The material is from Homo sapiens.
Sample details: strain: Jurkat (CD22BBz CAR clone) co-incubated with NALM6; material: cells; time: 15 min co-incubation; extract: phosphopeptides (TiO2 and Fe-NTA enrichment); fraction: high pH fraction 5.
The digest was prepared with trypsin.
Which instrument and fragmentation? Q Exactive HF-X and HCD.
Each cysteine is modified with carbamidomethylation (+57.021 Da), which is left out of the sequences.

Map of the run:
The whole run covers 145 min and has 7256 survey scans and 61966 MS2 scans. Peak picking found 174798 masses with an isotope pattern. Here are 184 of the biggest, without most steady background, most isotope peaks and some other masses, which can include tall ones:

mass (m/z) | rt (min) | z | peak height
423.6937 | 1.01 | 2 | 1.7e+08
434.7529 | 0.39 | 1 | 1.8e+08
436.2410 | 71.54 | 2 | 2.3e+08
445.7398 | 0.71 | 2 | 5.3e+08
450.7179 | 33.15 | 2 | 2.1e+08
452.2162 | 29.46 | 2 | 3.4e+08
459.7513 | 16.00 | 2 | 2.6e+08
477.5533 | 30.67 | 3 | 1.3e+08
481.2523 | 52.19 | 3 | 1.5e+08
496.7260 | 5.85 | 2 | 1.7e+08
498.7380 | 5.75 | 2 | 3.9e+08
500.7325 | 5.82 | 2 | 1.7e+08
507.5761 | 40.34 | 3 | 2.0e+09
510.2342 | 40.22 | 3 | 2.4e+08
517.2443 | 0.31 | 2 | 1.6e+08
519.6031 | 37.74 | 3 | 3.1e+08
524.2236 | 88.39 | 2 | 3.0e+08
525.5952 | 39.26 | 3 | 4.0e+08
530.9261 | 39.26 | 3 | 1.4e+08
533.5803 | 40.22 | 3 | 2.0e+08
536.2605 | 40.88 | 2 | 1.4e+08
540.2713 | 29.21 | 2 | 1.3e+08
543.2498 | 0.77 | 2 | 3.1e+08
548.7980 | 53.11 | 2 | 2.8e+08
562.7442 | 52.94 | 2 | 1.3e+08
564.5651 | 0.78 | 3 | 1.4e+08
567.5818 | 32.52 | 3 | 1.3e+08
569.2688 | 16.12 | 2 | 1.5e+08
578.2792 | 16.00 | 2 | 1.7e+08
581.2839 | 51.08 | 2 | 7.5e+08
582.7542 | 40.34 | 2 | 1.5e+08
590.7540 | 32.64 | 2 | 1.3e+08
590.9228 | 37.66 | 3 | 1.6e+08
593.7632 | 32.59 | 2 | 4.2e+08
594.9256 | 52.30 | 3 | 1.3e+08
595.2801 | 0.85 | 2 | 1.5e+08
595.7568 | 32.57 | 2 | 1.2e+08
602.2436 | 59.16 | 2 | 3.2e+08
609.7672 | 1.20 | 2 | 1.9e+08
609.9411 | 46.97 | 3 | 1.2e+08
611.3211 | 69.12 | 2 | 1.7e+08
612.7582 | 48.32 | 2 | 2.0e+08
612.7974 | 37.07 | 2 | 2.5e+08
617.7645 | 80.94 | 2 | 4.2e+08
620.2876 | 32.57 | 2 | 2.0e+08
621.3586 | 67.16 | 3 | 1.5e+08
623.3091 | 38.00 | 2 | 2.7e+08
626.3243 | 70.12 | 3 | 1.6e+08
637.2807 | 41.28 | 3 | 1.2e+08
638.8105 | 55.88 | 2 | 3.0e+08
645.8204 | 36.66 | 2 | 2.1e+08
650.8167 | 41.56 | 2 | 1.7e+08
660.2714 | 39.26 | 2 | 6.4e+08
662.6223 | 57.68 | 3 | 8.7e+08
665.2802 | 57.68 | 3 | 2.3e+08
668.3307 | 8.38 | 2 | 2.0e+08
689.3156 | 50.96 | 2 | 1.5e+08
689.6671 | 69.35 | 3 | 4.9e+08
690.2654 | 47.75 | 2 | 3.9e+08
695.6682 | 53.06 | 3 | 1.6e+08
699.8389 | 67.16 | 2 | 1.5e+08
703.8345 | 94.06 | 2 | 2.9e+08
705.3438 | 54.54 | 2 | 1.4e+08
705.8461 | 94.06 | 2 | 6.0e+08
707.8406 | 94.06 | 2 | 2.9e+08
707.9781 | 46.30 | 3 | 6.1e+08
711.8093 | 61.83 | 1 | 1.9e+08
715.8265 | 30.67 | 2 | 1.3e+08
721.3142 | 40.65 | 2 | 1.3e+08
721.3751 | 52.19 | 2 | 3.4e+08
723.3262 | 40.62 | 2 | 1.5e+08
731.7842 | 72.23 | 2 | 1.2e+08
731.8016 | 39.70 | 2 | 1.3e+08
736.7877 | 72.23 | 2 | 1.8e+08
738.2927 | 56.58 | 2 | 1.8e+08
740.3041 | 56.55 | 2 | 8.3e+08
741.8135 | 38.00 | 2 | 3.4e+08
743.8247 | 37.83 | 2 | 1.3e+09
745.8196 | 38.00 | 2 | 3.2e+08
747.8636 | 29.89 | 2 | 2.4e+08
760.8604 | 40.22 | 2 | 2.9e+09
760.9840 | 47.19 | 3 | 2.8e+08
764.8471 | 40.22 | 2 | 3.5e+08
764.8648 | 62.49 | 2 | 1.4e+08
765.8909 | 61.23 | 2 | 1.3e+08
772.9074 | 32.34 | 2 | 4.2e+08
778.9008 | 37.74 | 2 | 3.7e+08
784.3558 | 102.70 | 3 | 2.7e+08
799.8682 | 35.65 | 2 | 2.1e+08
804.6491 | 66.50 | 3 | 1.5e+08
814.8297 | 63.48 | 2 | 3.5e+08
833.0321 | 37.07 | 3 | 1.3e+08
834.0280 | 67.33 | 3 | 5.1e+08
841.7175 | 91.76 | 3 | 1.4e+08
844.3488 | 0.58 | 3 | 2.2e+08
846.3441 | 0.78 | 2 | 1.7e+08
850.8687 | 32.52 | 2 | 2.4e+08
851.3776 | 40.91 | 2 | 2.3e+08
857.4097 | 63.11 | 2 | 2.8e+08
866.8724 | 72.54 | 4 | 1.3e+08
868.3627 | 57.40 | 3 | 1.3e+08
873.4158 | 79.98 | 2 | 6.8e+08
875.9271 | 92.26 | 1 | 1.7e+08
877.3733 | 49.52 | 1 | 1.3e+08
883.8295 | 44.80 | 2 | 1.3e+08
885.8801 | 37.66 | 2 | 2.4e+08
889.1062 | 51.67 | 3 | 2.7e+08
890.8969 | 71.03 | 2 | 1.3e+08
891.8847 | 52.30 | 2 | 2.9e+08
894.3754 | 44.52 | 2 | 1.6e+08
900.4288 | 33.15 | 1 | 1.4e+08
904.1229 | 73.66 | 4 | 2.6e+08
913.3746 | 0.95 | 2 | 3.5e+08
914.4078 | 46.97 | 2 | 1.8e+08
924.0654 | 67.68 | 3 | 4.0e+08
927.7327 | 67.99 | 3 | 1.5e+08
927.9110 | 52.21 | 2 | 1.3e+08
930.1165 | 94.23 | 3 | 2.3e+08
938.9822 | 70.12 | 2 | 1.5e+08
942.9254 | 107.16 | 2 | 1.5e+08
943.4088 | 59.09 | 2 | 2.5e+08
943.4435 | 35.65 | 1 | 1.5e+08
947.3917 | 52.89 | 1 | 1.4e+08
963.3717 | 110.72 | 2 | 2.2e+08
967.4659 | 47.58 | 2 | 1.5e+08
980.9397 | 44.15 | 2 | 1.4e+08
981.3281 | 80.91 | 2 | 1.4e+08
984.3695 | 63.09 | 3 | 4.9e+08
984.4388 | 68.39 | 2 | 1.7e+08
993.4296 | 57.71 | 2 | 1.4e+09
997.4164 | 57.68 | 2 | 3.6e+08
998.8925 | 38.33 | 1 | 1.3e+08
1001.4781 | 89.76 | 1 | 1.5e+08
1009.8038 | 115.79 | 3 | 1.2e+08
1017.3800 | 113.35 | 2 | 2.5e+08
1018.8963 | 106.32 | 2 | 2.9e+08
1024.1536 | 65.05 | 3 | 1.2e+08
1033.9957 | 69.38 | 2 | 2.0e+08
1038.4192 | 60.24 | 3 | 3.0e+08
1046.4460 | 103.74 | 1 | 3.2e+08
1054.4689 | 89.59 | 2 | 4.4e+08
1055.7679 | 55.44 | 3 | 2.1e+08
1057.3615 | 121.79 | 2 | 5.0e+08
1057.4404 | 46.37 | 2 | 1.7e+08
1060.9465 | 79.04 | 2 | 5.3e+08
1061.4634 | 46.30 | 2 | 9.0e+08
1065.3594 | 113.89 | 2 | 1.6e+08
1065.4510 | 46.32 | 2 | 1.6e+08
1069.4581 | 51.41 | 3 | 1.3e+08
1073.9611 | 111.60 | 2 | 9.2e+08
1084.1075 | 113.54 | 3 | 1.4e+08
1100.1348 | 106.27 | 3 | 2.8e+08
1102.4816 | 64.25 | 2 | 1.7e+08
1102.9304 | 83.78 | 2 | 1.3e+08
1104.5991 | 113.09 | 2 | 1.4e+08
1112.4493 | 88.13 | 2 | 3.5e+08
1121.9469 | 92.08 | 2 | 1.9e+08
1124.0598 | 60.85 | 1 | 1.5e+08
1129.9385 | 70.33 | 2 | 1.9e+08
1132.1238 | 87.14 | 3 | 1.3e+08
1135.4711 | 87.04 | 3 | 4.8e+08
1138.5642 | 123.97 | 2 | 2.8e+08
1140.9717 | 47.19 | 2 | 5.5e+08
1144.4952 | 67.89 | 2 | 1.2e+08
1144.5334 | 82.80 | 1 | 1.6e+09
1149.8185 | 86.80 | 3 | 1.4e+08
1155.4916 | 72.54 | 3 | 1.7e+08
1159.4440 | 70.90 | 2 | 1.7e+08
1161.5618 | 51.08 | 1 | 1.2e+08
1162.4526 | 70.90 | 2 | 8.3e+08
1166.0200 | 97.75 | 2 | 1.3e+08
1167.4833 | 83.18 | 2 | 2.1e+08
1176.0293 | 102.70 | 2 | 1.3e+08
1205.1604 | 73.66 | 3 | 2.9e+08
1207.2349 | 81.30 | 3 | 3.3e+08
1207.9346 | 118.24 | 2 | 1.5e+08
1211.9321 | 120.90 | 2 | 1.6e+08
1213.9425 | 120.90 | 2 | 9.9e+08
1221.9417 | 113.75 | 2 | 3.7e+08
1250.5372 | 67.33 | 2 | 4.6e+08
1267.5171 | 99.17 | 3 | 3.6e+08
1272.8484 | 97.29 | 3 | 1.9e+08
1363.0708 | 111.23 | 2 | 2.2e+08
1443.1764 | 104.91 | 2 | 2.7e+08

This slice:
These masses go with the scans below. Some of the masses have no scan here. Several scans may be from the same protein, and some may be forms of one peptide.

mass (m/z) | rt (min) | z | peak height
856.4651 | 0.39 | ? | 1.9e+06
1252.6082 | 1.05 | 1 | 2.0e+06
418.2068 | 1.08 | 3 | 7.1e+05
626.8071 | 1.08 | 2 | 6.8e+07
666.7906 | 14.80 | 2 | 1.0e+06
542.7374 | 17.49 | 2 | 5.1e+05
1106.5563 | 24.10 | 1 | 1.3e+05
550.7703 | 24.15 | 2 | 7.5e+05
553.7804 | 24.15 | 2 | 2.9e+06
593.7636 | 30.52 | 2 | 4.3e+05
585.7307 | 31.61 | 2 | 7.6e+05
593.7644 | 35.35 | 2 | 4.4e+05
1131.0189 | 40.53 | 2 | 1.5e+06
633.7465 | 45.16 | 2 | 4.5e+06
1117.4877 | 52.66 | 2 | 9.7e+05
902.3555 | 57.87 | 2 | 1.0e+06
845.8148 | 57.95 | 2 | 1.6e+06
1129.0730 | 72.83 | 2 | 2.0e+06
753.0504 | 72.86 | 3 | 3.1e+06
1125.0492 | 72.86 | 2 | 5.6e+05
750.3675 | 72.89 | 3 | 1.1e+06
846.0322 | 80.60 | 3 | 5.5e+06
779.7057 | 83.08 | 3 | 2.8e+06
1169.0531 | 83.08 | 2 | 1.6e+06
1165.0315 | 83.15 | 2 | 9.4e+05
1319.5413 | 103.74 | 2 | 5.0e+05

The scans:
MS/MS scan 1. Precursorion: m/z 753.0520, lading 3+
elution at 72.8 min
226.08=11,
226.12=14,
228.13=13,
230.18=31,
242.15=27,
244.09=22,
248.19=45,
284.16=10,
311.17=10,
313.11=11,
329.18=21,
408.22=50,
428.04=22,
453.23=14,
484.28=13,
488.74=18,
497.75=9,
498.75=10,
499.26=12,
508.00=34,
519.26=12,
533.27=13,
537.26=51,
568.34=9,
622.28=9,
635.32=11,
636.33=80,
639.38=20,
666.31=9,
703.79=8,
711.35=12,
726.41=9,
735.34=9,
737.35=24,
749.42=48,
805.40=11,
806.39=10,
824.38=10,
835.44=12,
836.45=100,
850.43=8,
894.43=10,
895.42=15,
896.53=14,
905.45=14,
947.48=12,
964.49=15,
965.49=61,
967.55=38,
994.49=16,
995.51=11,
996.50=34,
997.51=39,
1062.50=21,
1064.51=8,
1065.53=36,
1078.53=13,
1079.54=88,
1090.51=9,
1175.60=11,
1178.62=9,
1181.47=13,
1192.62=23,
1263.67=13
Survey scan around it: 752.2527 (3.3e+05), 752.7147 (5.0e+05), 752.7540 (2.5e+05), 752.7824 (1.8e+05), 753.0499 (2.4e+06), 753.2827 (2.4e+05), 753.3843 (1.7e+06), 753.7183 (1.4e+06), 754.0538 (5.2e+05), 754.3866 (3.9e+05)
Best hit: VAASPK(+4.03)S(+79.97)PTAALNESLVECPK(+4.03) 0.75; VAAS(+79.97)PK(+4.03)SPTAALNESLVECPK(+4.03) 0.25
Fragment matches (best match):
| m/z | ion |
|---|---|
| 226.08 | internal-NE-H2O |
| 228.13 | internal-LN |
| 230.18 | y2-H2O |
| 242.15 | b3 |
| 244.09 | internal-NE |
| 248.19 | y2 |
| 311.17 | b4-H2O |
| 329.18 | b4 |
| 408.22 | y3 |
| 453.23 | b9-H2O++ |
| 484.28 | b11-H3PO4++ |
| 488.74 | b10-H2O++ |
| 497.75 | b10++ |
| 519.26 | y4-H2O |
| 533.27 | b11++ |
| 537.26 | y4 |
| 636.33 | y5 |
| 666.31 | internal-PK(+4.03)S(+79.97)PTA |
| 711.35 | b14++ |
| 749.42 | y6 |
| 836.45 | y7 |
| 905.45 | b9-H2O |
| 947.48 | y8-H2O |
| 965.49 | y8 |
| 967.55 | b11-H3PO4 |
| 994.49 | b10 |
| 1062.50 | y9-NH3 |
| 1065.53 | b11 |
| 1079.54 | y9 |
| 1175.60 | y10-NH3 |
| 1178.62 | b12 |
| 1192.62 | y10 |
| 1263.67 | y11 |

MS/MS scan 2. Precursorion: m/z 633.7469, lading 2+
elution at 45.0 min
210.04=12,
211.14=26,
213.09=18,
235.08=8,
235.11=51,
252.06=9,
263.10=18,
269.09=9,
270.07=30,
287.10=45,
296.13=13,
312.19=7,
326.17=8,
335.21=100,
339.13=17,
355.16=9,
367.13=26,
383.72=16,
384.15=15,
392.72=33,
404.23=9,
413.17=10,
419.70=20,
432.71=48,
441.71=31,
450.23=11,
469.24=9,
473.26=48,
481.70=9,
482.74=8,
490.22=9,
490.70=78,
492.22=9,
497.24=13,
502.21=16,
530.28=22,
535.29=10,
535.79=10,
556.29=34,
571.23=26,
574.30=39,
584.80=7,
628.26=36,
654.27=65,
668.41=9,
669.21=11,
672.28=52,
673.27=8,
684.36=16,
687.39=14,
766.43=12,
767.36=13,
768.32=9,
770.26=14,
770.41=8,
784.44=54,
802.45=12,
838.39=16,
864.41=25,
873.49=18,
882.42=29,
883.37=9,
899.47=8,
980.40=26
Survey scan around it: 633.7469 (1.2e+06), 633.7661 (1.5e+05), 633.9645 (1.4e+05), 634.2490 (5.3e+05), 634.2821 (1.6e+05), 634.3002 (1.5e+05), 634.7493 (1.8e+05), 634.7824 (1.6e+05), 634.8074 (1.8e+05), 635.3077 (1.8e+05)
Best hit: GNDPLTS(+79.97)S(+79.97)PGR(+6.02) 0.98
Fragment matches:
| m/z | ion |
|---|---|
| 269.09 | b3-H2O |
| 270.07 | b3-NH3 |
| 287.10 | b3 |
| 312.19 | internal-PLT |
| 326.17 | internal-DPL |
| 335.21 | y3 |
| 367.13 | b4-NH3 |
| 384.15 | b4 |
| 404.23 | y4-H3PO4 |
| 441.71 | y8-H3PO4++ |
| 469.24 | a5 |
| 481.70 | y8-H2O++ |
| 490.70 | y8++ |
| 497.24 | b5 |
| 502.21 | y4 |
| 571.23 | y5-H3PO4 |
| 669.21 | y5 |
| 672.28 | y6-H3PO4 |
| 770.26 | y6 |
| 882.42 | y8-H3PO4 |
| 980.40 | y8 |

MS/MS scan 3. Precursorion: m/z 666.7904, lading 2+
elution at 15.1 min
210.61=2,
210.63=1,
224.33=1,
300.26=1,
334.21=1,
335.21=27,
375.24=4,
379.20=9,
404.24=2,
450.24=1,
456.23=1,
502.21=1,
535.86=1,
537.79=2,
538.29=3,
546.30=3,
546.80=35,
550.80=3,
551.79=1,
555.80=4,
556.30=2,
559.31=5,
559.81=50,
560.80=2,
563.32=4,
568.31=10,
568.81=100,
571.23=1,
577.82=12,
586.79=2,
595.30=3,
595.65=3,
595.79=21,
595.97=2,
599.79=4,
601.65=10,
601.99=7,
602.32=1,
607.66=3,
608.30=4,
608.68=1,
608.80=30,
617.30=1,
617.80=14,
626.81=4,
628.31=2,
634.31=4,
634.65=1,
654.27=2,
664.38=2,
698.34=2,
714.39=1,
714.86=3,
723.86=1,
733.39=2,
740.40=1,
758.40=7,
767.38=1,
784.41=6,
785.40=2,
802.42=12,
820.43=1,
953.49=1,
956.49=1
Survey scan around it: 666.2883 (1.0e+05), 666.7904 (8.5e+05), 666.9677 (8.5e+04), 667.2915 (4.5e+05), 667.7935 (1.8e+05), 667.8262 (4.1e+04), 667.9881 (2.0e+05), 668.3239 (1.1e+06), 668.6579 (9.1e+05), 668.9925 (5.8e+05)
Best hit: R(+6.02)TDALTS(+79.97)S(+79.97)PGR(+6.02) 0.85
Fragment matches:
| m/z | ion |
|---|---|
| 335.21 | y3 |
| 379.20 | b3 |
| 404.24 | y4-H3PO4 |
| 450.24 | b4 |
| 502.21 | y4 |
| 546.30 | b5-NH3 |
| 563.32 | b5 |
| 571.23 | y5-H3PO4 |
| 617.80 | prec-H3PO4++ |
| 664.38 | b6 |
| 733.39 | b7-H3PO4 |

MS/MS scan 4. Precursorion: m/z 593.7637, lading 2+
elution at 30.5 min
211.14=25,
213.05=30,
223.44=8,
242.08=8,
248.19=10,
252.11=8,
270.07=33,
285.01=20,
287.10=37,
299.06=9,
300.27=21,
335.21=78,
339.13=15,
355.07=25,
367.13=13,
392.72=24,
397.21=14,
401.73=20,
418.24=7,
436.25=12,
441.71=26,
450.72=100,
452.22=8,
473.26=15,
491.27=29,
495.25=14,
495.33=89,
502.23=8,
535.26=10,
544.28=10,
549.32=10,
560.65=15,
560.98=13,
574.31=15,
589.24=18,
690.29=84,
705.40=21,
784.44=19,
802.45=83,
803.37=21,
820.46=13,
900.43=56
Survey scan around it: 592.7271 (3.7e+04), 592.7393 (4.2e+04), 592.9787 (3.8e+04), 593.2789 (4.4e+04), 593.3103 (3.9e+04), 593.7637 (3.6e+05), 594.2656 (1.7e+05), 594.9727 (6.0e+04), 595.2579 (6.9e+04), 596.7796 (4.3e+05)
Compared with scan 2, the neutral mass is about 79.97 Da lighter. Recurring here: scan 2's b3 and y3. Moved by the same mass, divided by the ion's charge: scan 2's y5 to 589.24, y6 to 690.29, y8 to 900.43, y8++ to 450.72.
Best hit: GNDPLTSS(+79.97)PGR(+6.02) 0.80; GNDPLTS(+79.97)SPGR(+6.02) 0.20
Fragment matches (best match):
| m/z | ion |
|---|---|
| 211.14 | internal-PL |
| 270.07 | b3-NH3 |
| 287.10 | b3 |
| 335.21 | y3 |
| 367.13 | b4-NH3 |
| 401.73 | y8-H3PO4++ |
| 441.71 | y8-H2O++ |
| 450.72 | y8++ |
| 491.27 | y5-H3PO4 |
| 589.24 | y5 |
| 690.29 | y6 |
| 705.40 | y7-H3PO4 |
| 802.45 | y8-H3PO4 |
| 803.37 | y7 |
| 900.43 | y8 |

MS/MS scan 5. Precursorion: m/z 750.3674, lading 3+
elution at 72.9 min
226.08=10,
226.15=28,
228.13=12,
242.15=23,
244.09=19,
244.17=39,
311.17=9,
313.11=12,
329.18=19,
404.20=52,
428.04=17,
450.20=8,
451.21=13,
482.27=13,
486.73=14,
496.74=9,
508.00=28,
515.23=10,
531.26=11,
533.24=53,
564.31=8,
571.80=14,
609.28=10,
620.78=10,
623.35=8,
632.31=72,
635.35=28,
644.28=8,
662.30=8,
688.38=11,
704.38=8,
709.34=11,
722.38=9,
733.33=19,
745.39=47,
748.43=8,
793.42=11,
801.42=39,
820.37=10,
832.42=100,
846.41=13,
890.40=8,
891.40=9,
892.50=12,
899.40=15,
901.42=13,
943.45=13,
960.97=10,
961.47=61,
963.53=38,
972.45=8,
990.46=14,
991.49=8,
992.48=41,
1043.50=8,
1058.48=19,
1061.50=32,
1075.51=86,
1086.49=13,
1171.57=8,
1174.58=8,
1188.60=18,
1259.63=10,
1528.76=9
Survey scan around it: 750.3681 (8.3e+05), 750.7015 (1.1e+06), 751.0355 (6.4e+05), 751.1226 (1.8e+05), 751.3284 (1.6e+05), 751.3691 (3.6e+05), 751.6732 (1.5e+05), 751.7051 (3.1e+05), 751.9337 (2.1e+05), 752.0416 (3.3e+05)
Best hit: VAASPKS(+79.97)PTAALNESLVECPK 0.85; VAAS(+79.97)PKSPTAALNESLVECPK 0.15
Fragment matches (best match):
| m/z | ion |
|---|---|
| 226.08 | internal-NE-H2O |
| 226.15 | y2-H2O |
| 228.13 | internal-LN |
| 242.15 | b3 |
| 244.09 | internal-NE |
| 244.17 | y2 |
| 311.17 | b4-H2O |
| 329.18 | b4 |
| 404.20 | y3 |
| 451.21 | b9-H2O++ |
| 482.27 | b11-H3PO4++ |
| 486.73 | b10-H2O++ |
| 515.23 | y4-H2O |
| 531.26 | b11++ |
| 533.24 | y4 |
| 623.35 | b7-H3PO4 |
| 632.31 | y5 |
| 662.30 | internal-PKS(+79.97)PTA |
| 709.34 | b14++ |
| 745.39 | y6 |
| 832.42 | y7 |
| 901.42 | b9-H2O |
| 943.45 | y8-H2O |
| 961.47 | y8 |
| 963.53 | b11-H3PO4 |
| 972.45 | b10-H2O |
| 990.46 | b10 |
| 1043.50 | b11-H2O |
| 1058.48 | y9-NH3 |
| 1061.50 | b11 |
| 1075.51 | y9 |
| 1171.57 | y10-NH3 |
| 1174.58 | b12 |
| 1188.60 | y10 |
| 1259.63 | y11 |
| 1528.76 | y14 |

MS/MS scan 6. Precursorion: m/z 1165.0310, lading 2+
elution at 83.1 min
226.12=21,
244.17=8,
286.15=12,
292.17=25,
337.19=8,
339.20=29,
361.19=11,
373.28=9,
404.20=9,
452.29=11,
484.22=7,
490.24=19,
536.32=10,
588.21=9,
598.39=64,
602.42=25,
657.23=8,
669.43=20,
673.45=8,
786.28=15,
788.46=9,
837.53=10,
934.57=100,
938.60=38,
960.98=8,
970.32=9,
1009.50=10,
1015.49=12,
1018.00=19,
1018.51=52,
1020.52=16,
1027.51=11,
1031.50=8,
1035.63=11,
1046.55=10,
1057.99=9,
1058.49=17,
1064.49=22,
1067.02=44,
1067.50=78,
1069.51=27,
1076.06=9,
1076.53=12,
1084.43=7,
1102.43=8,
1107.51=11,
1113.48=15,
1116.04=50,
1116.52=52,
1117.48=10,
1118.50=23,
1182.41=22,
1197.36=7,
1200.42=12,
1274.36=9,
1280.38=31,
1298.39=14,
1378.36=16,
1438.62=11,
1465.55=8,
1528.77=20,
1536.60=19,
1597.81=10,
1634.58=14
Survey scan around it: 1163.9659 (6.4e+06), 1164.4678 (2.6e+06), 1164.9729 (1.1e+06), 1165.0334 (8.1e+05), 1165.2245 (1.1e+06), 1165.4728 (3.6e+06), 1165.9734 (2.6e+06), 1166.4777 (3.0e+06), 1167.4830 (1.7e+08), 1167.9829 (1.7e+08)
Compared with scan 5, this peptide measures about 79.97 Da heavier. Shared peaks include that scan's y2, y3 and y14.
Best hit: VAAS(+79.97)PKS(+79.97)PTAALNESLVECPK 0.90
Fragment matches:
| m/z | ion |
|---|---|
| 244.17 | y2 |
| 404.20 | y3 |
| 536.32 | b6-H3PO4 |
| 960.98 | y17++ |
| 1058.49 | y9-NH3 |
| 1116.04 | prec-H3PO4++ |
| 1528.77 | y14 |
| 1597.81 | y15-H3PO4 |

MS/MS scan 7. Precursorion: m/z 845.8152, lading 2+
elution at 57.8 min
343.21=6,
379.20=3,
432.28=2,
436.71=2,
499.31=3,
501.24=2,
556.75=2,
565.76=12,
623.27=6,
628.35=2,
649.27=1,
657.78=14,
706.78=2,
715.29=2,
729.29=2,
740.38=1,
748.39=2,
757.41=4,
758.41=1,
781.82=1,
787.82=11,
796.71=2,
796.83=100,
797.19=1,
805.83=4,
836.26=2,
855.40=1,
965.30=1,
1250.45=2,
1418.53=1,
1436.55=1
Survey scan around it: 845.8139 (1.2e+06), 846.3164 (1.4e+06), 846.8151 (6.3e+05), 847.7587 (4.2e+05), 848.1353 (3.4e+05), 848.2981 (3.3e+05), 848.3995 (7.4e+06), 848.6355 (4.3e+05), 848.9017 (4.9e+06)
Best hit: YDS(+79.97)DEEDEERPAR 0.99
Fragment matches:
| m/z | ion |
|---|---|
| 343.21 | y3 |
| 379.20 | y6++ |
| 436.71 | y7++ |
| 499.31 | y4 |
| 501.24 | y8++ |
| 556.75 | y9-H2O++ |
| 565.76 | y9++ |
| 623.27 | y10++ |
| 628.35 | y5 |
| 657.78 | y11-H3PO4++ |
| 715.29 | y12-H3PO4++ |
| 796.83 | prec-H3PO4++ |
| 836.26 | b7-H3PO4 |
| 855.40 | y7-NH3 |
| 965.30 | b8-H3PO4 |
| 1250.45 | b10-H3PO4 |
| 1418.53 | b12-H3PO4 |

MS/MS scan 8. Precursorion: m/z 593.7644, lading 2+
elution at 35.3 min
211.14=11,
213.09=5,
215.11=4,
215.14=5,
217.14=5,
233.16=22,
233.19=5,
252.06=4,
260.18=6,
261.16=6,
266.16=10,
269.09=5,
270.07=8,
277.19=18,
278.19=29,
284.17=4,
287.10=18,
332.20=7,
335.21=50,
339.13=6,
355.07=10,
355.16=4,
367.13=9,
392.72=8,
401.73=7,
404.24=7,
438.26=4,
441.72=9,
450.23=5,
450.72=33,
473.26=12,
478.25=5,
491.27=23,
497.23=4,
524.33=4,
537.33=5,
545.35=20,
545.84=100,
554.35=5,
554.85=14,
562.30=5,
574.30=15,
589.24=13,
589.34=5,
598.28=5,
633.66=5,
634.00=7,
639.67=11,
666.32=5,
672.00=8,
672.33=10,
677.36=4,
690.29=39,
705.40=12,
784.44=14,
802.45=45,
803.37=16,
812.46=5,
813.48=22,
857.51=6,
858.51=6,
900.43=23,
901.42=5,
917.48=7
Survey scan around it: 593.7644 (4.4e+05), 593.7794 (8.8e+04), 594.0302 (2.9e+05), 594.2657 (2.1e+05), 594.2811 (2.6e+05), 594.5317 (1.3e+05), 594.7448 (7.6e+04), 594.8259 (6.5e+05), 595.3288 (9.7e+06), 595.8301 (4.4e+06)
Relative to scan 2, this peptide measures about 79.96 Da lighter. The peaks in common include scan 2's b3, b5 and y3. Shifted by that mass, divided by the ion's charge: that scan's y5 to 589.24, y6 to 690.29, y8 to 900.43, y8++ to 450.72.
Best hit: GNDPLTSS(+79.97)PGR(+6.02) 0.95
Fragment matches:
| m/z | ion |
|---|---|
| 211.14 | internal-PL |
| 213.09 | internal-DP |
| 215.14 | internal-LT |
| 269.09 | b3-H2O |
| 270.07 | b3-NH3 |
| 287.10 | b3 |
| 335.21 | y3 |
| 367.13 | b4-NH3 |
| 401.73 | y8-H3PO4++ |
| 404.24 | y4-H3PO4 |
| 441.72 | y8-H2O++ |
| 450.72 | y8++ |
| 491.27 | y5-H3PO4 |
| 497.23 | b5 |
| 589.24 | y5 |
| 598.28 | b6 |
| 690.29 | y6 |
| 705.40 | y7-H3PO4 |
| 802.45 | y8-H3PO4 |
| 803.37 | y7 |
| 900.43 | y8 |
| 917.48 | y9-H3PO4 |

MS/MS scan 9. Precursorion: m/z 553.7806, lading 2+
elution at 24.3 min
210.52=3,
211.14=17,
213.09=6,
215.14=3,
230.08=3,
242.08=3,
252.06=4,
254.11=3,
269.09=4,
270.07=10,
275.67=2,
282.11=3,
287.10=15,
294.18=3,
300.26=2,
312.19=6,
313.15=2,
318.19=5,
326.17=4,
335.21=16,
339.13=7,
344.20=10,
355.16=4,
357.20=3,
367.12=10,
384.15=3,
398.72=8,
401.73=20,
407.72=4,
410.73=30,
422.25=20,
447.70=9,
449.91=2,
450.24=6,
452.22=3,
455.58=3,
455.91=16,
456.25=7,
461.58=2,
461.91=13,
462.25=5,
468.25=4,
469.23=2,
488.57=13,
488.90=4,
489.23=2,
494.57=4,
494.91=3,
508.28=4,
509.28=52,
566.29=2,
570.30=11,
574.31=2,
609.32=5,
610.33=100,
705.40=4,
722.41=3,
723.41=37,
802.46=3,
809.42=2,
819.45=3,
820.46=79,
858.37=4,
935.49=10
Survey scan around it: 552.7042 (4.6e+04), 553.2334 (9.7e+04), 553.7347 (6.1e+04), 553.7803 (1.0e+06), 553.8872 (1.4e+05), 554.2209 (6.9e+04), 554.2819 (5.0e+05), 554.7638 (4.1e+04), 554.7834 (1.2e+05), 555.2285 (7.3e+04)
Compared with scan 8, this peptide measures about 79.97 Da lighter. Recurring here: that scan's b3 and y3. Shifted by that mass, divided by the ion's charge: that scan's y5 to 509.28, y6 to 610.33, y7 to 723.41, y8 to 820.46, y8++ to 410.73.
Best hit: GNDPLTSSPGR(+6.02) 0.99
Fragment matches:
| m/z | ion |
|---|---|
| 211.14 | internal-PL |
| 213.09 | internal-DP |
| 215.14 | internal-LT |
| 230.08 | internal-ND |
| 269.09 | b3-H2O |
| 270.07 | b3-NH3 |
| 287.10 | b3 |
| 294.18 | internal-PLT-H2O |
| 312.19 | internal-PLT |
| 318.19 | y3-NH3 |
| 326.17 | internal-DPL |
| 335.21 | y3 |
| 367.12 | b4-NH3 |
| 384.15 | b4 |
| 401.73 | y8-H2O++ |
| 410.73 | y8++ |
| 422.25 | y4 |
| 468.25 | y9++ |
| 509.28 | y5 |
| 610.33 | y6 |
| 705.40 | y7-H2O |
| 723.41 | y7 |
| 802.46 | y8-H2O |
| 820.46 | y8 |
| 935.49 | y9 |

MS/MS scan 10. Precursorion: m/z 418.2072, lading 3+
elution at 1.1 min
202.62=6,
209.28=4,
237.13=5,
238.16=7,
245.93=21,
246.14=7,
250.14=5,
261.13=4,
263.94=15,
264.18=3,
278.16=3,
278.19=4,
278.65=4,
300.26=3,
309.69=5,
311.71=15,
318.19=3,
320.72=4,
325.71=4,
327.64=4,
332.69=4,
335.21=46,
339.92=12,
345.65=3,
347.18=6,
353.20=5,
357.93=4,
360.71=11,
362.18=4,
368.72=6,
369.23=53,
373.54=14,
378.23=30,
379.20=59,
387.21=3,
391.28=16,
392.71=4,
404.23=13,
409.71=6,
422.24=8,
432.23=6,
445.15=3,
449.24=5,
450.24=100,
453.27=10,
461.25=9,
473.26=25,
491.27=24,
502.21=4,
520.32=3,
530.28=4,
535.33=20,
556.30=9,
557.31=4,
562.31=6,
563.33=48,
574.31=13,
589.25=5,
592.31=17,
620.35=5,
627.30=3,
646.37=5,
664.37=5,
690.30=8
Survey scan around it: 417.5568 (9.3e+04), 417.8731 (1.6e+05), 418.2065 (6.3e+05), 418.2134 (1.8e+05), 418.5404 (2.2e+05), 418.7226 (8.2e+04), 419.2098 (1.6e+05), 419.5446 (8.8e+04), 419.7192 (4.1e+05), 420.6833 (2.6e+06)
Compared with scan 3, this peptide measures about 79.97 Da lighter. The peaks in common include scan 3's b3, b4, b5, b6, y3 and y4.
Best hit: R(+6.02)TDALTSS(+79.97)PGR(+6.02) 0.95; R(+6.02)TDALTS(+79.97)SPGR(+6.02) 0.05
Fragment matches (best match):
| m/z | ion |
|---|---|
| 202.62 | y4-H3PO4++ |
| 238.16 | y2 |
| 246.14 | y5-H3PO4++ |
| 264.18 | b2 |
| 318.19 | y3-NH3 |
| 332.69 | b6++ |
| 335.21 | y3 |
| 345.65 | y6++ |
| 353.20 | y7-H3PO4++ |
| 362.18 | b3-NH3 |
| 379.20 | b3 |
| 404.23 | y4-H3PO4 |
| 422.24 | a4 |
| 432.23 | b4-H2O |
| 450.24 | b4 |
| 491.27 | y5-H3PO4 |
| 502.21 | y4 |
| 535.33 | a5 |
| 563.33 | b5 |
| 589.25 | y5 |
| 592.31 | y6-H3PO4 |
| 646.37 | b6-H2O |
| 664.37 | b6 |
| 690.30 | y6 |

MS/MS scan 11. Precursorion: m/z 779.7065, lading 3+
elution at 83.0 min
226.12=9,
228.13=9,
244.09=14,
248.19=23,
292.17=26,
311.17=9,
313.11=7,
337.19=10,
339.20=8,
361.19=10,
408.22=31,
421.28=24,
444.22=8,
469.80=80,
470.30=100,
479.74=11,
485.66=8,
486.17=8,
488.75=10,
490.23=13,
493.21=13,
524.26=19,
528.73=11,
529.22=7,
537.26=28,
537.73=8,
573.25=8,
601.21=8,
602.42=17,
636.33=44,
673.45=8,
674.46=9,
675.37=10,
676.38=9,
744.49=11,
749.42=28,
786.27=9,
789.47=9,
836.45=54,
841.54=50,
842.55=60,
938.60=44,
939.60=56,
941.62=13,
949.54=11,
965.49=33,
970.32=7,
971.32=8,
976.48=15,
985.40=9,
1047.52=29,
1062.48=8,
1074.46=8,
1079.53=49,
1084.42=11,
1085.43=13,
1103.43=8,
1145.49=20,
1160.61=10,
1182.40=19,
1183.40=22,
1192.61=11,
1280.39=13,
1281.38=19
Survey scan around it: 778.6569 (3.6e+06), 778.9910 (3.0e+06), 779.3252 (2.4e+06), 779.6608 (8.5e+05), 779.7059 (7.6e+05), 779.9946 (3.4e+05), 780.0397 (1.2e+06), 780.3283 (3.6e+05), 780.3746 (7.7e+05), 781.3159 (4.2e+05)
Best hit: VAAS(+79.97)PK(+4.03)S(+79.97)PTAALNESLVECPK(+4.03) 0.95
Fragment matches:
| m/z | ion |
|---|---|
| 248.19 | y2 |
| 311.17 | b4-H3PO4 |
| 408.22 | y3 |
| 488.75 | b10-H3PO4++ |
| 493.21 | b9-H2O++ |
| 524.26 | b11-H3PO4++ |
| 528.73 | b10-H2O++ |
| 529.22 | b10-NH3++ |
| 537.26 | y4 |
| 537.73 | b10++ |
| 573.25 | b11++ |
| 636.33 | y5 |
| 749.42 | y6 |
| 836.45 | y7 |
| 965.49 | y8 |
| 976.48 | b10-H3PO4 |
| 1047.52 | b11-H3PO4 |
| 1074.46 | b10 |
| 1079.53 | y9 |
| 1145.49 | b11 |
| 1160.61 | b12-H3PO4 |
| 1192.61 | y10 |

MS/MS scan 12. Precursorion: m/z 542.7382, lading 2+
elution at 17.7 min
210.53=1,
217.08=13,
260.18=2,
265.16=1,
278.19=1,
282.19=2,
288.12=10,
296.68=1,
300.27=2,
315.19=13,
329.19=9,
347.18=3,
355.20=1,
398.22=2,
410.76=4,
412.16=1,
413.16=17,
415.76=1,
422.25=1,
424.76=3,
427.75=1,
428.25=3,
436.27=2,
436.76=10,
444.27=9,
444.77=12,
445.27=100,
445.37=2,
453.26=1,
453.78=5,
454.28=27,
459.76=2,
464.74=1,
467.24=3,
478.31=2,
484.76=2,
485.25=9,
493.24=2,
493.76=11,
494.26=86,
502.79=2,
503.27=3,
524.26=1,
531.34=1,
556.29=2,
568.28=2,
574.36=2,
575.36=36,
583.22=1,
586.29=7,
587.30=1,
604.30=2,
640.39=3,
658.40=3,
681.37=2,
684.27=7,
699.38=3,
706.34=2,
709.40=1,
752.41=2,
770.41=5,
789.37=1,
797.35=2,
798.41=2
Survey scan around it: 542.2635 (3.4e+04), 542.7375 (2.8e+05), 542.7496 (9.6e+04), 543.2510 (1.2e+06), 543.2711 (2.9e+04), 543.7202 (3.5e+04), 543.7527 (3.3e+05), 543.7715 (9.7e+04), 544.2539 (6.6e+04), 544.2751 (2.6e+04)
Best hit: TDALTSS(+79.97)PGR 0.75; TDALTS(+79.97)SPGR 0.15
Fragment matches (best match):
| m/z | ion |
|---|---|
| 217.08 | b2 |
| 288.12 | b3 |
| 329.19 | y3 |
| 398.22 | y4-H3PO4 |
| 485.25 | y5-H3PO4 |
| 583.22 | y5 |
| 586.29 | y6-H3PO4 |
| 684.27 | y6 |
| 699.38 | y7-H3PO4 |
| 770.41 | y8-H3PO4 |
| 797.35 | y7 |

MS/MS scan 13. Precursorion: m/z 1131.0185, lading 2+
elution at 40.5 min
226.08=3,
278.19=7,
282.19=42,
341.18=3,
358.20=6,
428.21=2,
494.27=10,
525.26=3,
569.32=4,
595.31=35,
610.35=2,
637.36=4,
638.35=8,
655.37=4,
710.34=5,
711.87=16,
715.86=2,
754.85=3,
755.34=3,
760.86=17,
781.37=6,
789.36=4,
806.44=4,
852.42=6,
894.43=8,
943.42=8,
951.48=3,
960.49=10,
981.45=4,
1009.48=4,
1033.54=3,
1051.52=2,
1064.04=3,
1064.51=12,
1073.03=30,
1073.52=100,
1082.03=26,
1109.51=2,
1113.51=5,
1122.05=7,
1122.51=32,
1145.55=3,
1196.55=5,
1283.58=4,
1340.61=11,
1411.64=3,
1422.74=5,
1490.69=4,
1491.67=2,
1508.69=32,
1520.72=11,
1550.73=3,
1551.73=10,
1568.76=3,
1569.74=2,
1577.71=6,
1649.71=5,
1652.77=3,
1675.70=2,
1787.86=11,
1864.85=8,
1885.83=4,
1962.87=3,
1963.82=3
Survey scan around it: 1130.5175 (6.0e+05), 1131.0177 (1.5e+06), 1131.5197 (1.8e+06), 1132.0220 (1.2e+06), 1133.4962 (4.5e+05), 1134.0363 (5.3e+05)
Best hit: QDK(+4.03)PLS(+79.97)PAGSSQEAADTPDTR(+6.02) 0.99
Fragment matches:
| m/z | ion |
|---|---|
| 226.08 | b2-H2O |
| 282.19 | y2 |
| 358.20 | b3-H2O |
| 494.27 | y4 |
| 569.32 | b5-NH3 |
| 595.31 | y5 |
| 655.37 | b6-H3PO4 |
| 710.34 | y6 |
| 754.85 | y15++ |
| 755.34 | y15++ M+1 |
| 781.37 | y7 |
| 789.36 | y16-H3PO4++ |
| 852.42 | y8 |
| 894.43 | y18-H3PO4++ |
| 943.42 | y18++ |
| 960.49 | y19-H3PO4++ |
| 981.45 | y9 |
| 1009.48 | y19++ |
| 1082.03 | prec-H3PO4++ |
| 1109.51 | y10 |
| 1122.51 | prec-NH3++ |
| 1196.55 | y11 |
| 1283.58 | y12 |
| 1340.61 | y13 |
| 1411.64 | y14 |
| 1490.69 | y15-H2O |
| 1491.67 | y15-NH3 |
| 1508.69 | y15 |
| 1568.76 | b16-H3PO4 |
| 1577.71 | y16-H3PO4 |
| 1649.71 | b16-NH3 |
| 1675.70 | y16 |
| 1787.86 | y18-H3PO4 |
| 1885.83 | y18 |

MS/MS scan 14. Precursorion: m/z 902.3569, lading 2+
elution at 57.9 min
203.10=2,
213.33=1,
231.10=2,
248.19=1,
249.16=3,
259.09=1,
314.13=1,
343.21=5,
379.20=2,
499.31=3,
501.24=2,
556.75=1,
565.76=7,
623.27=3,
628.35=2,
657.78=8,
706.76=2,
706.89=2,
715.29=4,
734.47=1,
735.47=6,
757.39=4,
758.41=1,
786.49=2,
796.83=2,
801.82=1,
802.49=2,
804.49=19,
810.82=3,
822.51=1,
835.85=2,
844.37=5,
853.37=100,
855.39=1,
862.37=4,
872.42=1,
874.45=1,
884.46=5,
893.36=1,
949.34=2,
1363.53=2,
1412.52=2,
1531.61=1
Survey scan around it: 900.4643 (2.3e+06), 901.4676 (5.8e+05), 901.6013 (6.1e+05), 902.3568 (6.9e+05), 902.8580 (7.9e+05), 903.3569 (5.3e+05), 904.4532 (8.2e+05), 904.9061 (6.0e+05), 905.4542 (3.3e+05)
Compared with scan 7, this peptide measures about 113.08 Da heavier. The peaks in common include scan 7's y3, y4, y5, y8++, y9++ and y10++.
Best hit: LYDS(+79.97)DEEDEERPAR 0.99
Fragment matches:
| m/z | ion |
|---|---|
| 231.10 | internal-EE-CO |
| 249.16 | a2 |
| 259.09 | internal-EE |
| 343.21 | y3 |
| 499.31 | y4 |
| 501.24 | y8++ |
| 556.75 | y9-H2O++ |
| 565.76 | y9++ |
| 623.27 | y10++ |
| 628.35 | y5 |
| 657.78 | y11-H3PO4++ |
| 715.29 | y12-H3PO4++ |
| 757.39 | y6 |
| 796.83 | y13-H3PO4++ |
| 853.37 | prec-H3PO4++ |
| 855.39 | y7-NH3 |
| 872.42 | y7 |
| 893.36 | prec-H2O++ |
| 949.34 | b8-H3PO4 |
| 1363.53 | b11-H3PO4 |
| 1412.52 | y11 |
| 1531.61 | b13-H3PO4 |

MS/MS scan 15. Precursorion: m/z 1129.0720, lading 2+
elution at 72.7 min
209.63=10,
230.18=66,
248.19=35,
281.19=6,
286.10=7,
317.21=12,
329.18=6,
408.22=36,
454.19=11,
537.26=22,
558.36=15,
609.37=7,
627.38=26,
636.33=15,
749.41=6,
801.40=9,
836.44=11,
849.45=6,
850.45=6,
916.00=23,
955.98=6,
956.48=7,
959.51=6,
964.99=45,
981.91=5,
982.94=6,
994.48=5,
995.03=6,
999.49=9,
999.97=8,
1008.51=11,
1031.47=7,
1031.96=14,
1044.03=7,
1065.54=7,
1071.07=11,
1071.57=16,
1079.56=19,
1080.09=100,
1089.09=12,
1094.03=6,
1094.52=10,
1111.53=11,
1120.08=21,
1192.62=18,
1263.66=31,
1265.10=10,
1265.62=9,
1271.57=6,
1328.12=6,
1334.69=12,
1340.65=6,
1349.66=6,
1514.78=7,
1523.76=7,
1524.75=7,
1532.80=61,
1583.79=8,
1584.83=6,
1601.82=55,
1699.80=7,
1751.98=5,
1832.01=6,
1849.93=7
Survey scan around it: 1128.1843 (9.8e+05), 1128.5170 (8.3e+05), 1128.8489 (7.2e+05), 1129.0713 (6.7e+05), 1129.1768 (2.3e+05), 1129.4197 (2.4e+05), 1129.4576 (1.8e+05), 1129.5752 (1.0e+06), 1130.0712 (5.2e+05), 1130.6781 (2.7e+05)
Relative to scan 11, this peptide measures about 79.97 Da lighter. Shared peaks include that scan's y2, y3, y4, y5, y6, y7 and y10. Shifted by that mass: scan 11's b11 to 1065.54.
Best hit: VAASPK(+4.03)S(+79.97)PTAALNESLVECPK(+4.03) 0.99
Fragment matches:
| m/z | ion |
|---|---|
| 230.18 | y2-H2O |
| 248.19 | y2 |
| 317.21 | internal-SPK(+4.03) |
| 329.18 | b4 |
| 408.22 | y3 |
| 537.26 | y4 |
| 558.36 | b6 |
| 627.38 | b7-H3PO4 |
| 636.33 | y5 |
| 749.41 | y6 |
| 836.44 | y7 |
| 916.00 | y17-H3PO4++ |
| 955.98 | y17-H2O++ |
| 956.48 | b19-H3PO4++ |
| 959.51 | y18-H3PO4++ |
| 964.99 | y17++ |
| 995.03 | y19-H3PO4++ |
| 999.49 | y18-H2O++ |
| 1008.51 | y18++ |
| 1044.03 | y19++ |
| 1065.54 | b11 |
| 1080.09 | prec-H3PO4++ |
| 1120.08 | prec-H2O++ |
| 1192.62 | y10 |
| 1263.66 | y11 |
| 1334.69 | y12 |
| 1514.78 | y14-H2O |
| 1532.80 | y14 |
| 1601.82 | y15-H3PO4 |
| 1699.80 | y15 |
| 1849.93 | b18 |

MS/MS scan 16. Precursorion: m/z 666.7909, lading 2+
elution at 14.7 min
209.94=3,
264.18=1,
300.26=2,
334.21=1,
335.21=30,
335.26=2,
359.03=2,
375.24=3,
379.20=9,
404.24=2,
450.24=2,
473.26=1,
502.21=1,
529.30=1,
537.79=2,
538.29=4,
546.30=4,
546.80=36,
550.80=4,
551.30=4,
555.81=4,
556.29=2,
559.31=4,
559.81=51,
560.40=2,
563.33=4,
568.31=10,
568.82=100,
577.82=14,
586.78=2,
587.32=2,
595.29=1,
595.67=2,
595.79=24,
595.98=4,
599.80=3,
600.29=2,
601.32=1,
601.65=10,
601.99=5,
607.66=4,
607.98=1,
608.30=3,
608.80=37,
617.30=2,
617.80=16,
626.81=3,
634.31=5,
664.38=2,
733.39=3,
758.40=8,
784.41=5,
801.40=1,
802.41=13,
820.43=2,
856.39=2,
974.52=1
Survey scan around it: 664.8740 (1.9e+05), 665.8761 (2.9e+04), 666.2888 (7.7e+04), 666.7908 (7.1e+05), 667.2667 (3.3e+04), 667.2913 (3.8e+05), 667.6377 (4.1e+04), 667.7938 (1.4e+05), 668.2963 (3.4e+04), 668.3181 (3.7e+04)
Same precursor as scan 3 and at about the same time. Recurring here: scan 3's b3, b4, b5, b6, y3 and y4.
Best hit: R(+6.02)TDALTS(+79.97)S(+79.97)PGR(+6.02) 0.98
Fragment matches:
| m/z | ion |
|---|---|
| 264.18 | b2 |
| 335.21 | y3 |
| 379.20 | b3 |
| 404.24 | y4-H3PO4 |
| 450.24 | b4 |
| 502.21 | y4 |
| 546.30 | b5-NH3 |
| 563.33 | b5 |
| 617.80 | prec-H3PO4++ |
| 664.38 | b6 |
| 733.39 | b7-H3PO4 |
| 856.39 | y8-H3PO4 |

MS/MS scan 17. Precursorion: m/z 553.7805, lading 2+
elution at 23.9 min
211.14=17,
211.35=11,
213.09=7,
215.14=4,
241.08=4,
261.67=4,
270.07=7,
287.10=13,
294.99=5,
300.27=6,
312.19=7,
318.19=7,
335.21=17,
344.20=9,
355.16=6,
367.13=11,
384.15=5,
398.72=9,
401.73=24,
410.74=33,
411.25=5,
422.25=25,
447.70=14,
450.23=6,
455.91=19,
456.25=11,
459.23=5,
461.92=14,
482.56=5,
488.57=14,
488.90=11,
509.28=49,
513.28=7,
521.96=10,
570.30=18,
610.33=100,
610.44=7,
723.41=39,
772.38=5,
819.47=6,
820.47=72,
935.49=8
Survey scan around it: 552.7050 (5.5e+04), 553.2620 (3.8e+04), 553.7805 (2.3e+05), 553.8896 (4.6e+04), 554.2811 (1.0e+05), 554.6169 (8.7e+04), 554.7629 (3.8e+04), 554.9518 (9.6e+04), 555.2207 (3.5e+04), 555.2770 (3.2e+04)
The same precursor as scan 9 and at about the same time. Recurring here: that scan's y3, y4, y5, y6, y7, y8, y8++ and y9.
Best hit: GNDPLTSSPGR(+6.02) 0.99
Fragment matches:
| m/z | ion |
|---|---|
| 211.14 | internal-PL |
| 213.09 | internal-DP |
| 215.14 | internal-LT |
| 270.07 | b3-NH3 |
| 287.10 | b3 |
| 312.19 | internal-PLT |
| 318.19 | y3-NH3 |
| 335.21 | y3 |
| 367.13 | b4-NH3 |
| 384.15 | b4 |
| 401.73 | y8-H2O++ |
| 410.74 | y8++ |
| 422.25 | y4 |
| 509.28 | y5 |
| 610.33 | y6 |
| 723.41 | y7 |
| 820.47 | y8 |
| 935.49 | y9 |

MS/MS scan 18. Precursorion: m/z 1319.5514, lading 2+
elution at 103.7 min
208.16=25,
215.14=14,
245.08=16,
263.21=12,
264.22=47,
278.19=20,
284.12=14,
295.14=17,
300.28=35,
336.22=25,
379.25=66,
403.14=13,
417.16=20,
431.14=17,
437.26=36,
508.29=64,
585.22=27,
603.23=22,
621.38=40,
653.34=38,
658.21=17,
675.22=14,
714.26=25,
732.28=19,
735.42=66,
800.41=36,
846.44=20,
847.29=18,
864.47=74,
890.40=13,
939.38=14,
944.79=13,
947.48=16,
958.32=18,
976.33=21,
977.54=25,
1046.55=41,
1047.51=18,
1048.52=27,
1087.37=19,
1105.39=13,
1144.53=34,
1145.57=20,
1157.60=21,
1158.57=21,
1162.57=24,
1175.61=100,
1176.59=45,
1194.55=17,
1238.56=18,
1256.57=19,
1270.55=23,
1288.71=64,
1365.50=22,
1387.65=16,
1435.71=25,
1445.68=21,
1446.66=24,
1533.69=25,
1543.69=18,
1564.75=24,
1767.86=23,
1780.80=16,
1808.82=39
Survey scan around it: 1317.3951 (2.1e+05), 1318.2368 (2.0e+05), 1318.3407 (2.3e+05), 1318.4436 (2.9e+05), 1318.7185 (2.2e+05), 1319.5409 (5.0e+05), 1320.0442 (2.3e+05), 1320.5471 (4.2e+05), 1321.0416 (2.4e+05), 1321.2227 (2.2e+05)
Best hit: ATEDGEEDEEM(+15.99)IES(+79.97)IENLEDLK(+4.03) 0.90
Fragment matches:
| m/z | ion |
|---|---|
| 245.08 | internal-ED |
| 264.22 | y2 |
| 284.12 | b3-H2O |
| 379.25 | y3 |
| 417.16 | b4 |
| 431.14 | internal-EDGE |
| 508.29 | y4 |
| 585.22 | b6-H2O |
| 603.23 | b6 |
| 621.38 | y5 |
| 714.26 | b7-H2O |
| 732.28 | b7 |
| 735.42 | y6 |
| 846.44 | y7-H2O |
| 847.29 | b8 |
| 864.47 | y7 |
| 958.32 | b9-H2O |
| 976.33 | b9 |
| 977.54 | y8 |
| 1046.55 | y9-H3PO4 |
| 1087.37 | b10-H2O |
| 1105.39 | b10 |
| 1144.53 | y9 |
| 1175.61 | y10-H3PO4 |
| 1256.57 | y10-NH3 |
| 1270.55 | prec-H3PO4++ |
| 1288.71 | y11-H3PO4 |
| 1365.50 | b12 |
| 1435.71 | y12-H3PO4 |
| 1533.69 | y12 |
| 1564.75 | y13-H3PO4 |
| 1808.82 | y15-H3PO4 |

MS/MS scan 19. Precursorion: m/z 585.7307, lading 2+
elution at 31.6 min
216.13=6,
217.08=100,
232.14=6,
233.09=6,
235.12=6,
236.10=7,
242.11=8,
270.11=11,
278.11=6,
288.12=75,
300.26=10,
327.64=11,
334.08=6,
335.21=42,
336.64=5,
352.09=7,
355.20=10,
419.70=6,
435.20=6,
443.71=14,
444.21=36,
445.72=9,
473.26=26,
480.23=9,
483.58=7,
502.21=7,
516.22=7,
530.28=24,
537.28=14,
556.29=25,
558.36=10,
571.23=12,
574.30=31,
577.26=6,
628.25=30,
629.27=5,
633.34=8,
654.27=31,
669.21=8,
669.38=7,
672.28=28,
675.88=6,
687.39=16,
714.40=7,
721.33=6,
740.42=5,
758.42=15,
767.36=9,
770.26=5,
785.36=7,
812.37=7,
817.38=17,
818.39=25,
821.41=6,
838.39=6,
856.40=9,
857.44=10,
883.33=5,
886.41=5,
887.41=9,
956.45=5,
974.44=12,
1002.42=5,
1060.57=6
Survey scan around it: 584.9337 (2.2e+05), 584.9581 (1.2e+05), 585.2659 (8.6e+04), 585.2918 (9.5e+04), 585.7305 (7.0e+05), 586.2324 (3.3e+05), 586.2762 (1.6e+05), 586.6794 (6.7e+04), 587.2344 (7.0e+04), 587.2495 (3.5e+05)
Relative to scan 3, this peptide measures about 162.12 Da lighter. Shared peaks include scan 3's y3 and y4. Moved by the same mass: scan 3's b3 to 217.08 (b2 here), b4 to 288.12 (b3 here).
Best hit: TDALTS(+79.97)S(+79.97)PGR(+6.02) 0.99
Fragment matches:
| m/z | ion |
|---|---|
| 217.08 | b2 |
| 270.11 | b3-H2O |
| 288.12 | b3 |
| 335.21 | y3 |
| 336.64 | y6-H3PO4++ |
| 502.21 | y4 |
| 571.23 | y5-H3PO4 |
| 669.21 | y5 |
| 672.28 | y6-H3PO4 |
| 770.26 | y6 |
| 785.36 | y7-H3PO4 |
| 856.40 | y8-H3PO4 |

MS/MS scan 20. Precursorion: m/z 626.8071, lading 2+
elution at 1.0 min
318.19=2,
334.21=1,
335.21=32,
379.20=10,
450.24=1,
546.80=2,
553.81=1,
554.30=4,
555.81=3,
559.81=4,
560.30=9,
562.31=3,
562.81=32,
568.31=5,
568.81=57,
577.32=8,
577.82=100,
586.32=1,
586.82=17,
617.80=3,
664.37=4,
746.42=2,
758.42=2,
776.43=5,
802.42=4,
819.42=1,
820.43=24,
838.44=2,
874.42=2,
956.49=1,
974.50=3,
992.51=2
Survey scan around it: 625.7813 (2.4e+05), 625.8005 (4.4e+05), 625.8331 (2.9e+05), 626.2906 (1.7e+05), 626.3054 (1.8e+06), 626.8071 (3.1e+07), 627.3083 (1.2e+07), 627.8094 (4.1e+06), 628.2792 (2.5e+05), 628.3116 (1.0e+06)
Same neutral mass as scan 10, in a different charge state and at about the same time. Shared peaks include scan 10's b3, b4, b6 and y3.
Best hit: R(+6.02)TDALTSS(+79.97)PGR(+6.02) 0.85; R(+6.02)TDALTS(+79.97)SPGR(+6.02) 0.10
Fragment matches (best match):
| m/z | ion |
|---|---|
| 318.19 | y3-NH3 |
| 335.21 | y3 |
| 379.20 | b3 |
| 450.24 | b4 |
| 577.82 | prec-H3PO4++ |
| 617.80 | prec-H2O++ |
| 664.37 | b6 |
| 776.43 | y8-H3PO4 |
| 820.43 | b8-H3PO4 |
| 874.42 | y8 |
| 974.50 | b10-H3PO4 |
| 992.51 | y10-H3PO4 |

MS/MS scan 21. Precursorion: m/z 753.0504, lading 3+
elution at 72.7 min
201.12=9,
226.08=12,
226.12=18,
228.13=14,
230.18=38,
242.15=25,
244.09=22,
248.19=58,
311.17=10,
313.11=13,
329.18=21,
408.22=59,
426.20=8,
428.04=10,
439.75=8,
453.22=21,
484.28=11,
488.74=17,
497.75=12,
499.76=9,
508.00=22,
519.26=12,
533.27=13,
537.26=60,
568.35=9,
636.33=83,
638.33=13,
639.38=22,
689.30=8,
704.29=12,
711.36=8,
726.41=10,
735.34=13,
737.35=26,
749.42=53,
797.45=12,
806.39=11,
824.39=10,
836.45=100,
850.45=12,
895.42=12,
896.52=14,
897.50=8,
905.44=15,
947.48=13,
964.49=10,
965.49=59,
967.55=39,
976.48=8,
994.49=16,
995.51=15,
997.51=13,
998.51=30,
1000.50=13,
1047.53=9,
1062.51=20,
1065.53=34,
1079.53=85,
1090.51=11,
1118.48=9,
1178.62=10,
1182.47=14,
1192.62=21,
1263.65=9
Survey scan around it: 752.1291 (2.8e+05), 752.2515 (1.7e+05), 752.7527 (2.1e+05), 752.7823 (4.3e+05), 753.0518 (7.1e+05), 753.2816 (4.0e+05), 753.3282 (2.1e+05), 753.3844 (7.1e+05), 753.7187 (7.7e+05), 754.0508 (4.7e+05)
Same neutral mass as scan 15, in a different charge state and at about the same time. The peaks in common include that scan's y2, y3, y4, y5, y6, y7, y10 and y11.
Best hit: VAASPK(+4.03)S(+79.97)PTAALNESLVECPK(+4.03) 0.80; VAAS(+79.97)PK(+4.03)SPTAALNESLVECPK(+4.03) 0.20
Fragment matches (best match):
| m/z | ion |
|---|---|
| 201.12 | internal-SL |
| 226.08 | internal-NE-H2O |
| 228.13 | internal-LN |
| 230.18 | y2-H2O |
| 242.15 | b3 |
| 244.09 | internal-NE |
| 248.19 | y2 |
| 311.17 | b4-H2O |
| 329.18 | b4 |
| 408.22 | y3 |
| 453.22 | b9-H2O++ |
| 484.28 | b11-H3PO4++ |
| 488.74 | b10-H2O++ |
| 497.75 | b10++ |
| 519.26 | y4-H2O |
| 533.27 | b11++ |
| 537.26 | y4 |
| 636.33 | y5 |
| 711.36 | b14++ |
| 749.42 | y6 |
| 836.45 | y7 |
| 896.52 | b10-H3PO4 |
| 905.44 | b9-H2O |
| 947.48 | y8-H2O |
| 965.49 | y8 |
| 967.55 | b11-H3PO4 |
| 976.48 | b10-H2O |
| 994.49 | b10 |
| 1062.51 | y9-NH3 |
| 1065.53 | b11 |
| 1079.53 | y9 |
| 1178.62 | b12 |
| 1192.62 | y10 |
| 1263.65 | y11 |

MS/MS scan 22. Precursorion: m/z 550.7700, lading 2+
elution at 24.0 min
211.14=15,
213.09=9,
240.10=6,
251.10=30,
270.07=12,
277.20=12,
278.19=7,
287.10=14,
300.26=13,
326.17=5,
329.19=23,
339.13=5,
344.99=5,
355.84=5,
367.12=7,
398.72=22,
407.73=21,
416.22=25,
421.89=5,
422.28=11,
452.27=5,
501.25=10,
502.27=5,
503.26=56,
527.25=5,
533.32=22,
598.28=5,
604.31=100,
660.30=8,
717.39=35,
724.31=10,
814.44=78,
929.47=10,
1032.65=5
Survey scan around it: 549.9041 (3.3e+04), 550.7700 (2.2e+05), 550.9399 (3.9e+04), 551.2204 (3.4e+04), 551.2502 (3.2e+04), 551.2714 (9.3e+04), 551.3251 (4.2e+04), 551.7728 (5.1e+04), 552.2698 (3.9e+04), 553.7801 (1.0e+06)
Compared with scan 17, the neutral mass is about 6.02 Da lighter. The peaks in common include scan 17's b3. Shifted by that mass: scan 17's y3 to 329.19, y4 to 416.22, y5 to 503.26, y6 to 604.31, y7 to 717.39.
Best hit: GNDPLTSSPGR 0.99
Fragment matches:
| m/z | ion |
|---|---|
| 211.14 | internal-PL |
| 213.09 | internal-DP |
| 270.07 | b3-NH3 |
| 287.10 | b3 |
| 326.17 | internal-DPL |
| 329.19 | y3 |
| 367.12 | b4-NH3 |
| 398.72 | y8-H2O++ |
| 407.73 | y8++ |
| 416.22 | y4 |
| 503.26 | y5 |
| 598.28 | b6 |
| 604.31 | y6 |
| 717.39 | y7 |
| 814.44 | y8 |
| 929.47 | y9 |

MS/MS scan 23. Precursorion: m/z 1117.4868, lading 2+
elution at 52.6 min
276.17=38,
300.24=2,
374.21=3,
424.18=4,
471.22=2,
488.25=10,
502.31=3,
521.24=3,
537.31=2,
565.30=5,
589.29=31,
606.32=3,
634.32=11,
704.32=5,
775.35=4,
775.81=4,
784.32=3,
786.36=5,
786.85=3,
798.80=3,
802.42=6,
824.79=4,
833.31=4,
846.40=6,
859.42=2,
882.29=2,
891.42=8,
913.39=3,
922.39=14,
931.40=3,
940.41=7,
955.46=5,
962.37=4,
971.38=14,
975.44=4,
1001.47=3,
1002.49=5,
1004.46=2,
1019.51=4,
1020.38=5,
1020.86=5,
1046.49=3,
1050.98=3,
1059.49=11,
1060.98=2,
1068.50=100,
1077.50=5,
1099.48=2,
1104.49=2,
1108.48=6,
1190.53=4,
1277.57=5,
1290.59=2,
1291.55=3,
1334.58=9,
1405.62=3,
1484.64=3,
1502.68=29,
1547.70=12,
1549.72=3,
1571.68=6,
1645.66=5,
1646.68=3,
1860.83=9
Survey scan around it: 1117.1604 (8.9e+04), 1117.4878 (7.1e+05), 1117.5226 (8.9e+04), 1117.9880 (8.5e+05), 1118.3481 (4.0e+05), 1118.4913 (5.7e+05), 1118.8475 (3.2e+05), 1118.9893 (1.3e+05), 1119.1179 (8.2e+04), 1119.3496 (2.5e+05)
Best hit: (-17.03)-QDKPLS(+79.97)PAGSSQEAADTPDTR 0.99
Fragment matches:
| m/z | ion |
|---|---|
| 276.17 | y2 |
| 471.22 | y4-NH3 |
| 488.25 | y4 |
| 537.31 | a5 |
| 565.30 | b5 |
| 589.29 | y5 |
| 634.32 | b6-H3PO4 |
| 704.32 | y6 |
| 775.35 | y7 |
| 786.36 | y16-H3PO4++ |
| 802.42 | b8-H3PO4 |
| 846.40 | y8 |
| 859.42 | b9-H3PO4 |
| 891.42 | y18-H3PO4++ |
| 913.39 | b18-H2O++ |
| 922.39 | b18++ |
| 931.40 | y18-H2O++ |
| 940.41 | y18++ |
| 955.46 | y19-H3PO4++ |
| 971.38 | b19-NH3++ |
| 975.44 | y9 |
| 1004.46 | y19++ |
| 1068.50 | prec-H3PO4++ |
| 1108.48 | prec-H2O++ |
| 1190.53 | y11 |
| 1277.57 | y12 |
| 1290.59 | b13-H3PO4 |
| 1334.58 | y13 |
| 1405.62 | y14 |
| 1484.64 | y15-H2O |
| 1502.68 | y15 |
| 1547.70 | b16-H3PO4 |
| 1571.68 | y16-H3PO4 |
| 1645.66 | b16 |
| 1860.83 | b19-H3PO4 |

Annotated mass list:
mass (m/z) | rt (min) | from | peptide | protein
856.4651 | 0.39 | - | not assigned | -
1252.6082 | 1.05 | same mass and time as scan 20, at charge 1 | R(+6.02)TDALTSS(+79.97)PGR(+6.02) (site uncertain) | MCM2
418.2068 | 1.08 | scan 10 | R(+6.02)TDALTSS(+79.97)PGR(+6.02) (site uncertain) | MCM2
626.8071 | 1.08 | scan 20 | R(+6.02)TDALTSS(+79.97)PGR(+6.02) (site uncertain) | MCM2
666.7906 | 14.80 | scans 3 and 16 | R(+6.02)TDALTS(+79.97)S(+79.97)PGR(+6.02) | MCM2
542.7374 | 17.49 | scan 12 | TDALTSS(+79.97)PGR (site uncertain) | MCM2
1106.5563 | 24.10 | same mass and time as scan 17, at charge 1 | GNDPLTSSPGR(+6.02) | MCM2
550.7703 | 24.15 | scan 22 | GNDPLTSSPGR | MCM2
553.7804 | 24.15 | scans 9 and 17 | GNDPLTSSPGR(+6.02) | MCM2
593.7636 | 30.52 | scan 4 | GNDPLTSS(+79.97)PGR(+6.02) (site uncertain) | MCM2
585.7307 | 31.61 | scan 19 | TDALTS(+79.97)S(+79.97)PGR(+6.02) | MCM2
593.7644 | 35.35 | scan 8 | GNDPLTSS(+79.97)PGR(+6.02) | MCM2
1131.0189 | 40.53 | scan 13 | QDK(+4.03)PLS(+79.97)PAGSSQEAADTPDTR(+6.02) | YJU2B
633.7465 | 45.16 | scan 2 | GNDPLTS(+79.97)S(+79.97)PGR(+6.02) | MCM2
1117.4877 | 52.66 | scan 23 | (-17.03)-QDKPLS(+79.97)PAGSSQEAADTPDTR | YJU2B
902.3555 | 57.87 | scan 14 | LYDS(+79.97)DEEDEERPAR | MCM2
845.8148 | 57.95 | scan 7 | YDS(+79.97)DEEDEERPAR | MCM2
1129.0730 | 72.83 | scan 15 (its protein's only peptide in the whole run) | VAASPK(+4.03)S(+79.97)PTAALNESLVECPK(+4.03) | CEP55 (rests on one peptide)
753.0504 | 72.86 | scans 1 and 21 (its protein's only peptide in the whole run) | VAASPK(+4.03)S(+79.97)PTAALNESLVECPK(+4.03) (site uncertain) | CEP55 (rests on one peptide)
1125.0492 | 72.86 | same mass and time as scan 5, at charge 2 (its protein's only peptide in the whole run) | VAASPKS(+79.97)PTAALNESLVECPK (site uncertain) | CEP55 (rests on one peptide)
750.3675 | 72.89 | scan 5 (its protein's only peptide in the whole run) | VAASPKS(+79.97)PTAALNESLVECPK (site uncertain) | CEP55 (rests on one peptide)
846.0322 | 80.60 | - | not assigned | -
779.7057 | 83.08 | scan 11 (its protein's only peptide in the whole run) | VAAS(+79.97)PK(+4.03)S(+79.97)PTAALNESLVECPK(+4.03) | CEP55 (rests on one peptide)
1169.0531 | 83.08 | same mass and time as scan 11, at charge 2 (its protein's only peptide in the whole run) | VAAS(+79.97)PK(+4.03)S(+79.97)PTAALNESLVECPK(+4.03) | CEP55 (rests on one peptide)
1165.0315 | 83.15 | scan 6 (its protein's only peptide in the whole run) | VAAS(+79.97)PKS(+79.97)PTAALNESLVECPK | CEP55 (rests on one peptide)
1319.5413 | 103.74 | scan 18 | ATEDGEEDEEM(+15.99)IES(+79.97)IENLEDLK(+4.03) | MCM2

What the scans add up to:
- Scans 2, 3, 4, 7, 8, 9, 10, 12, 14, 16, 17, 18, 19, 20 and 22: 6 peptides of DNA replication licensing factor MCM2 (MCM2, P49736). These scans cover residues 20-30, 34-44, 136-149 and 157-178 of its 904 residues.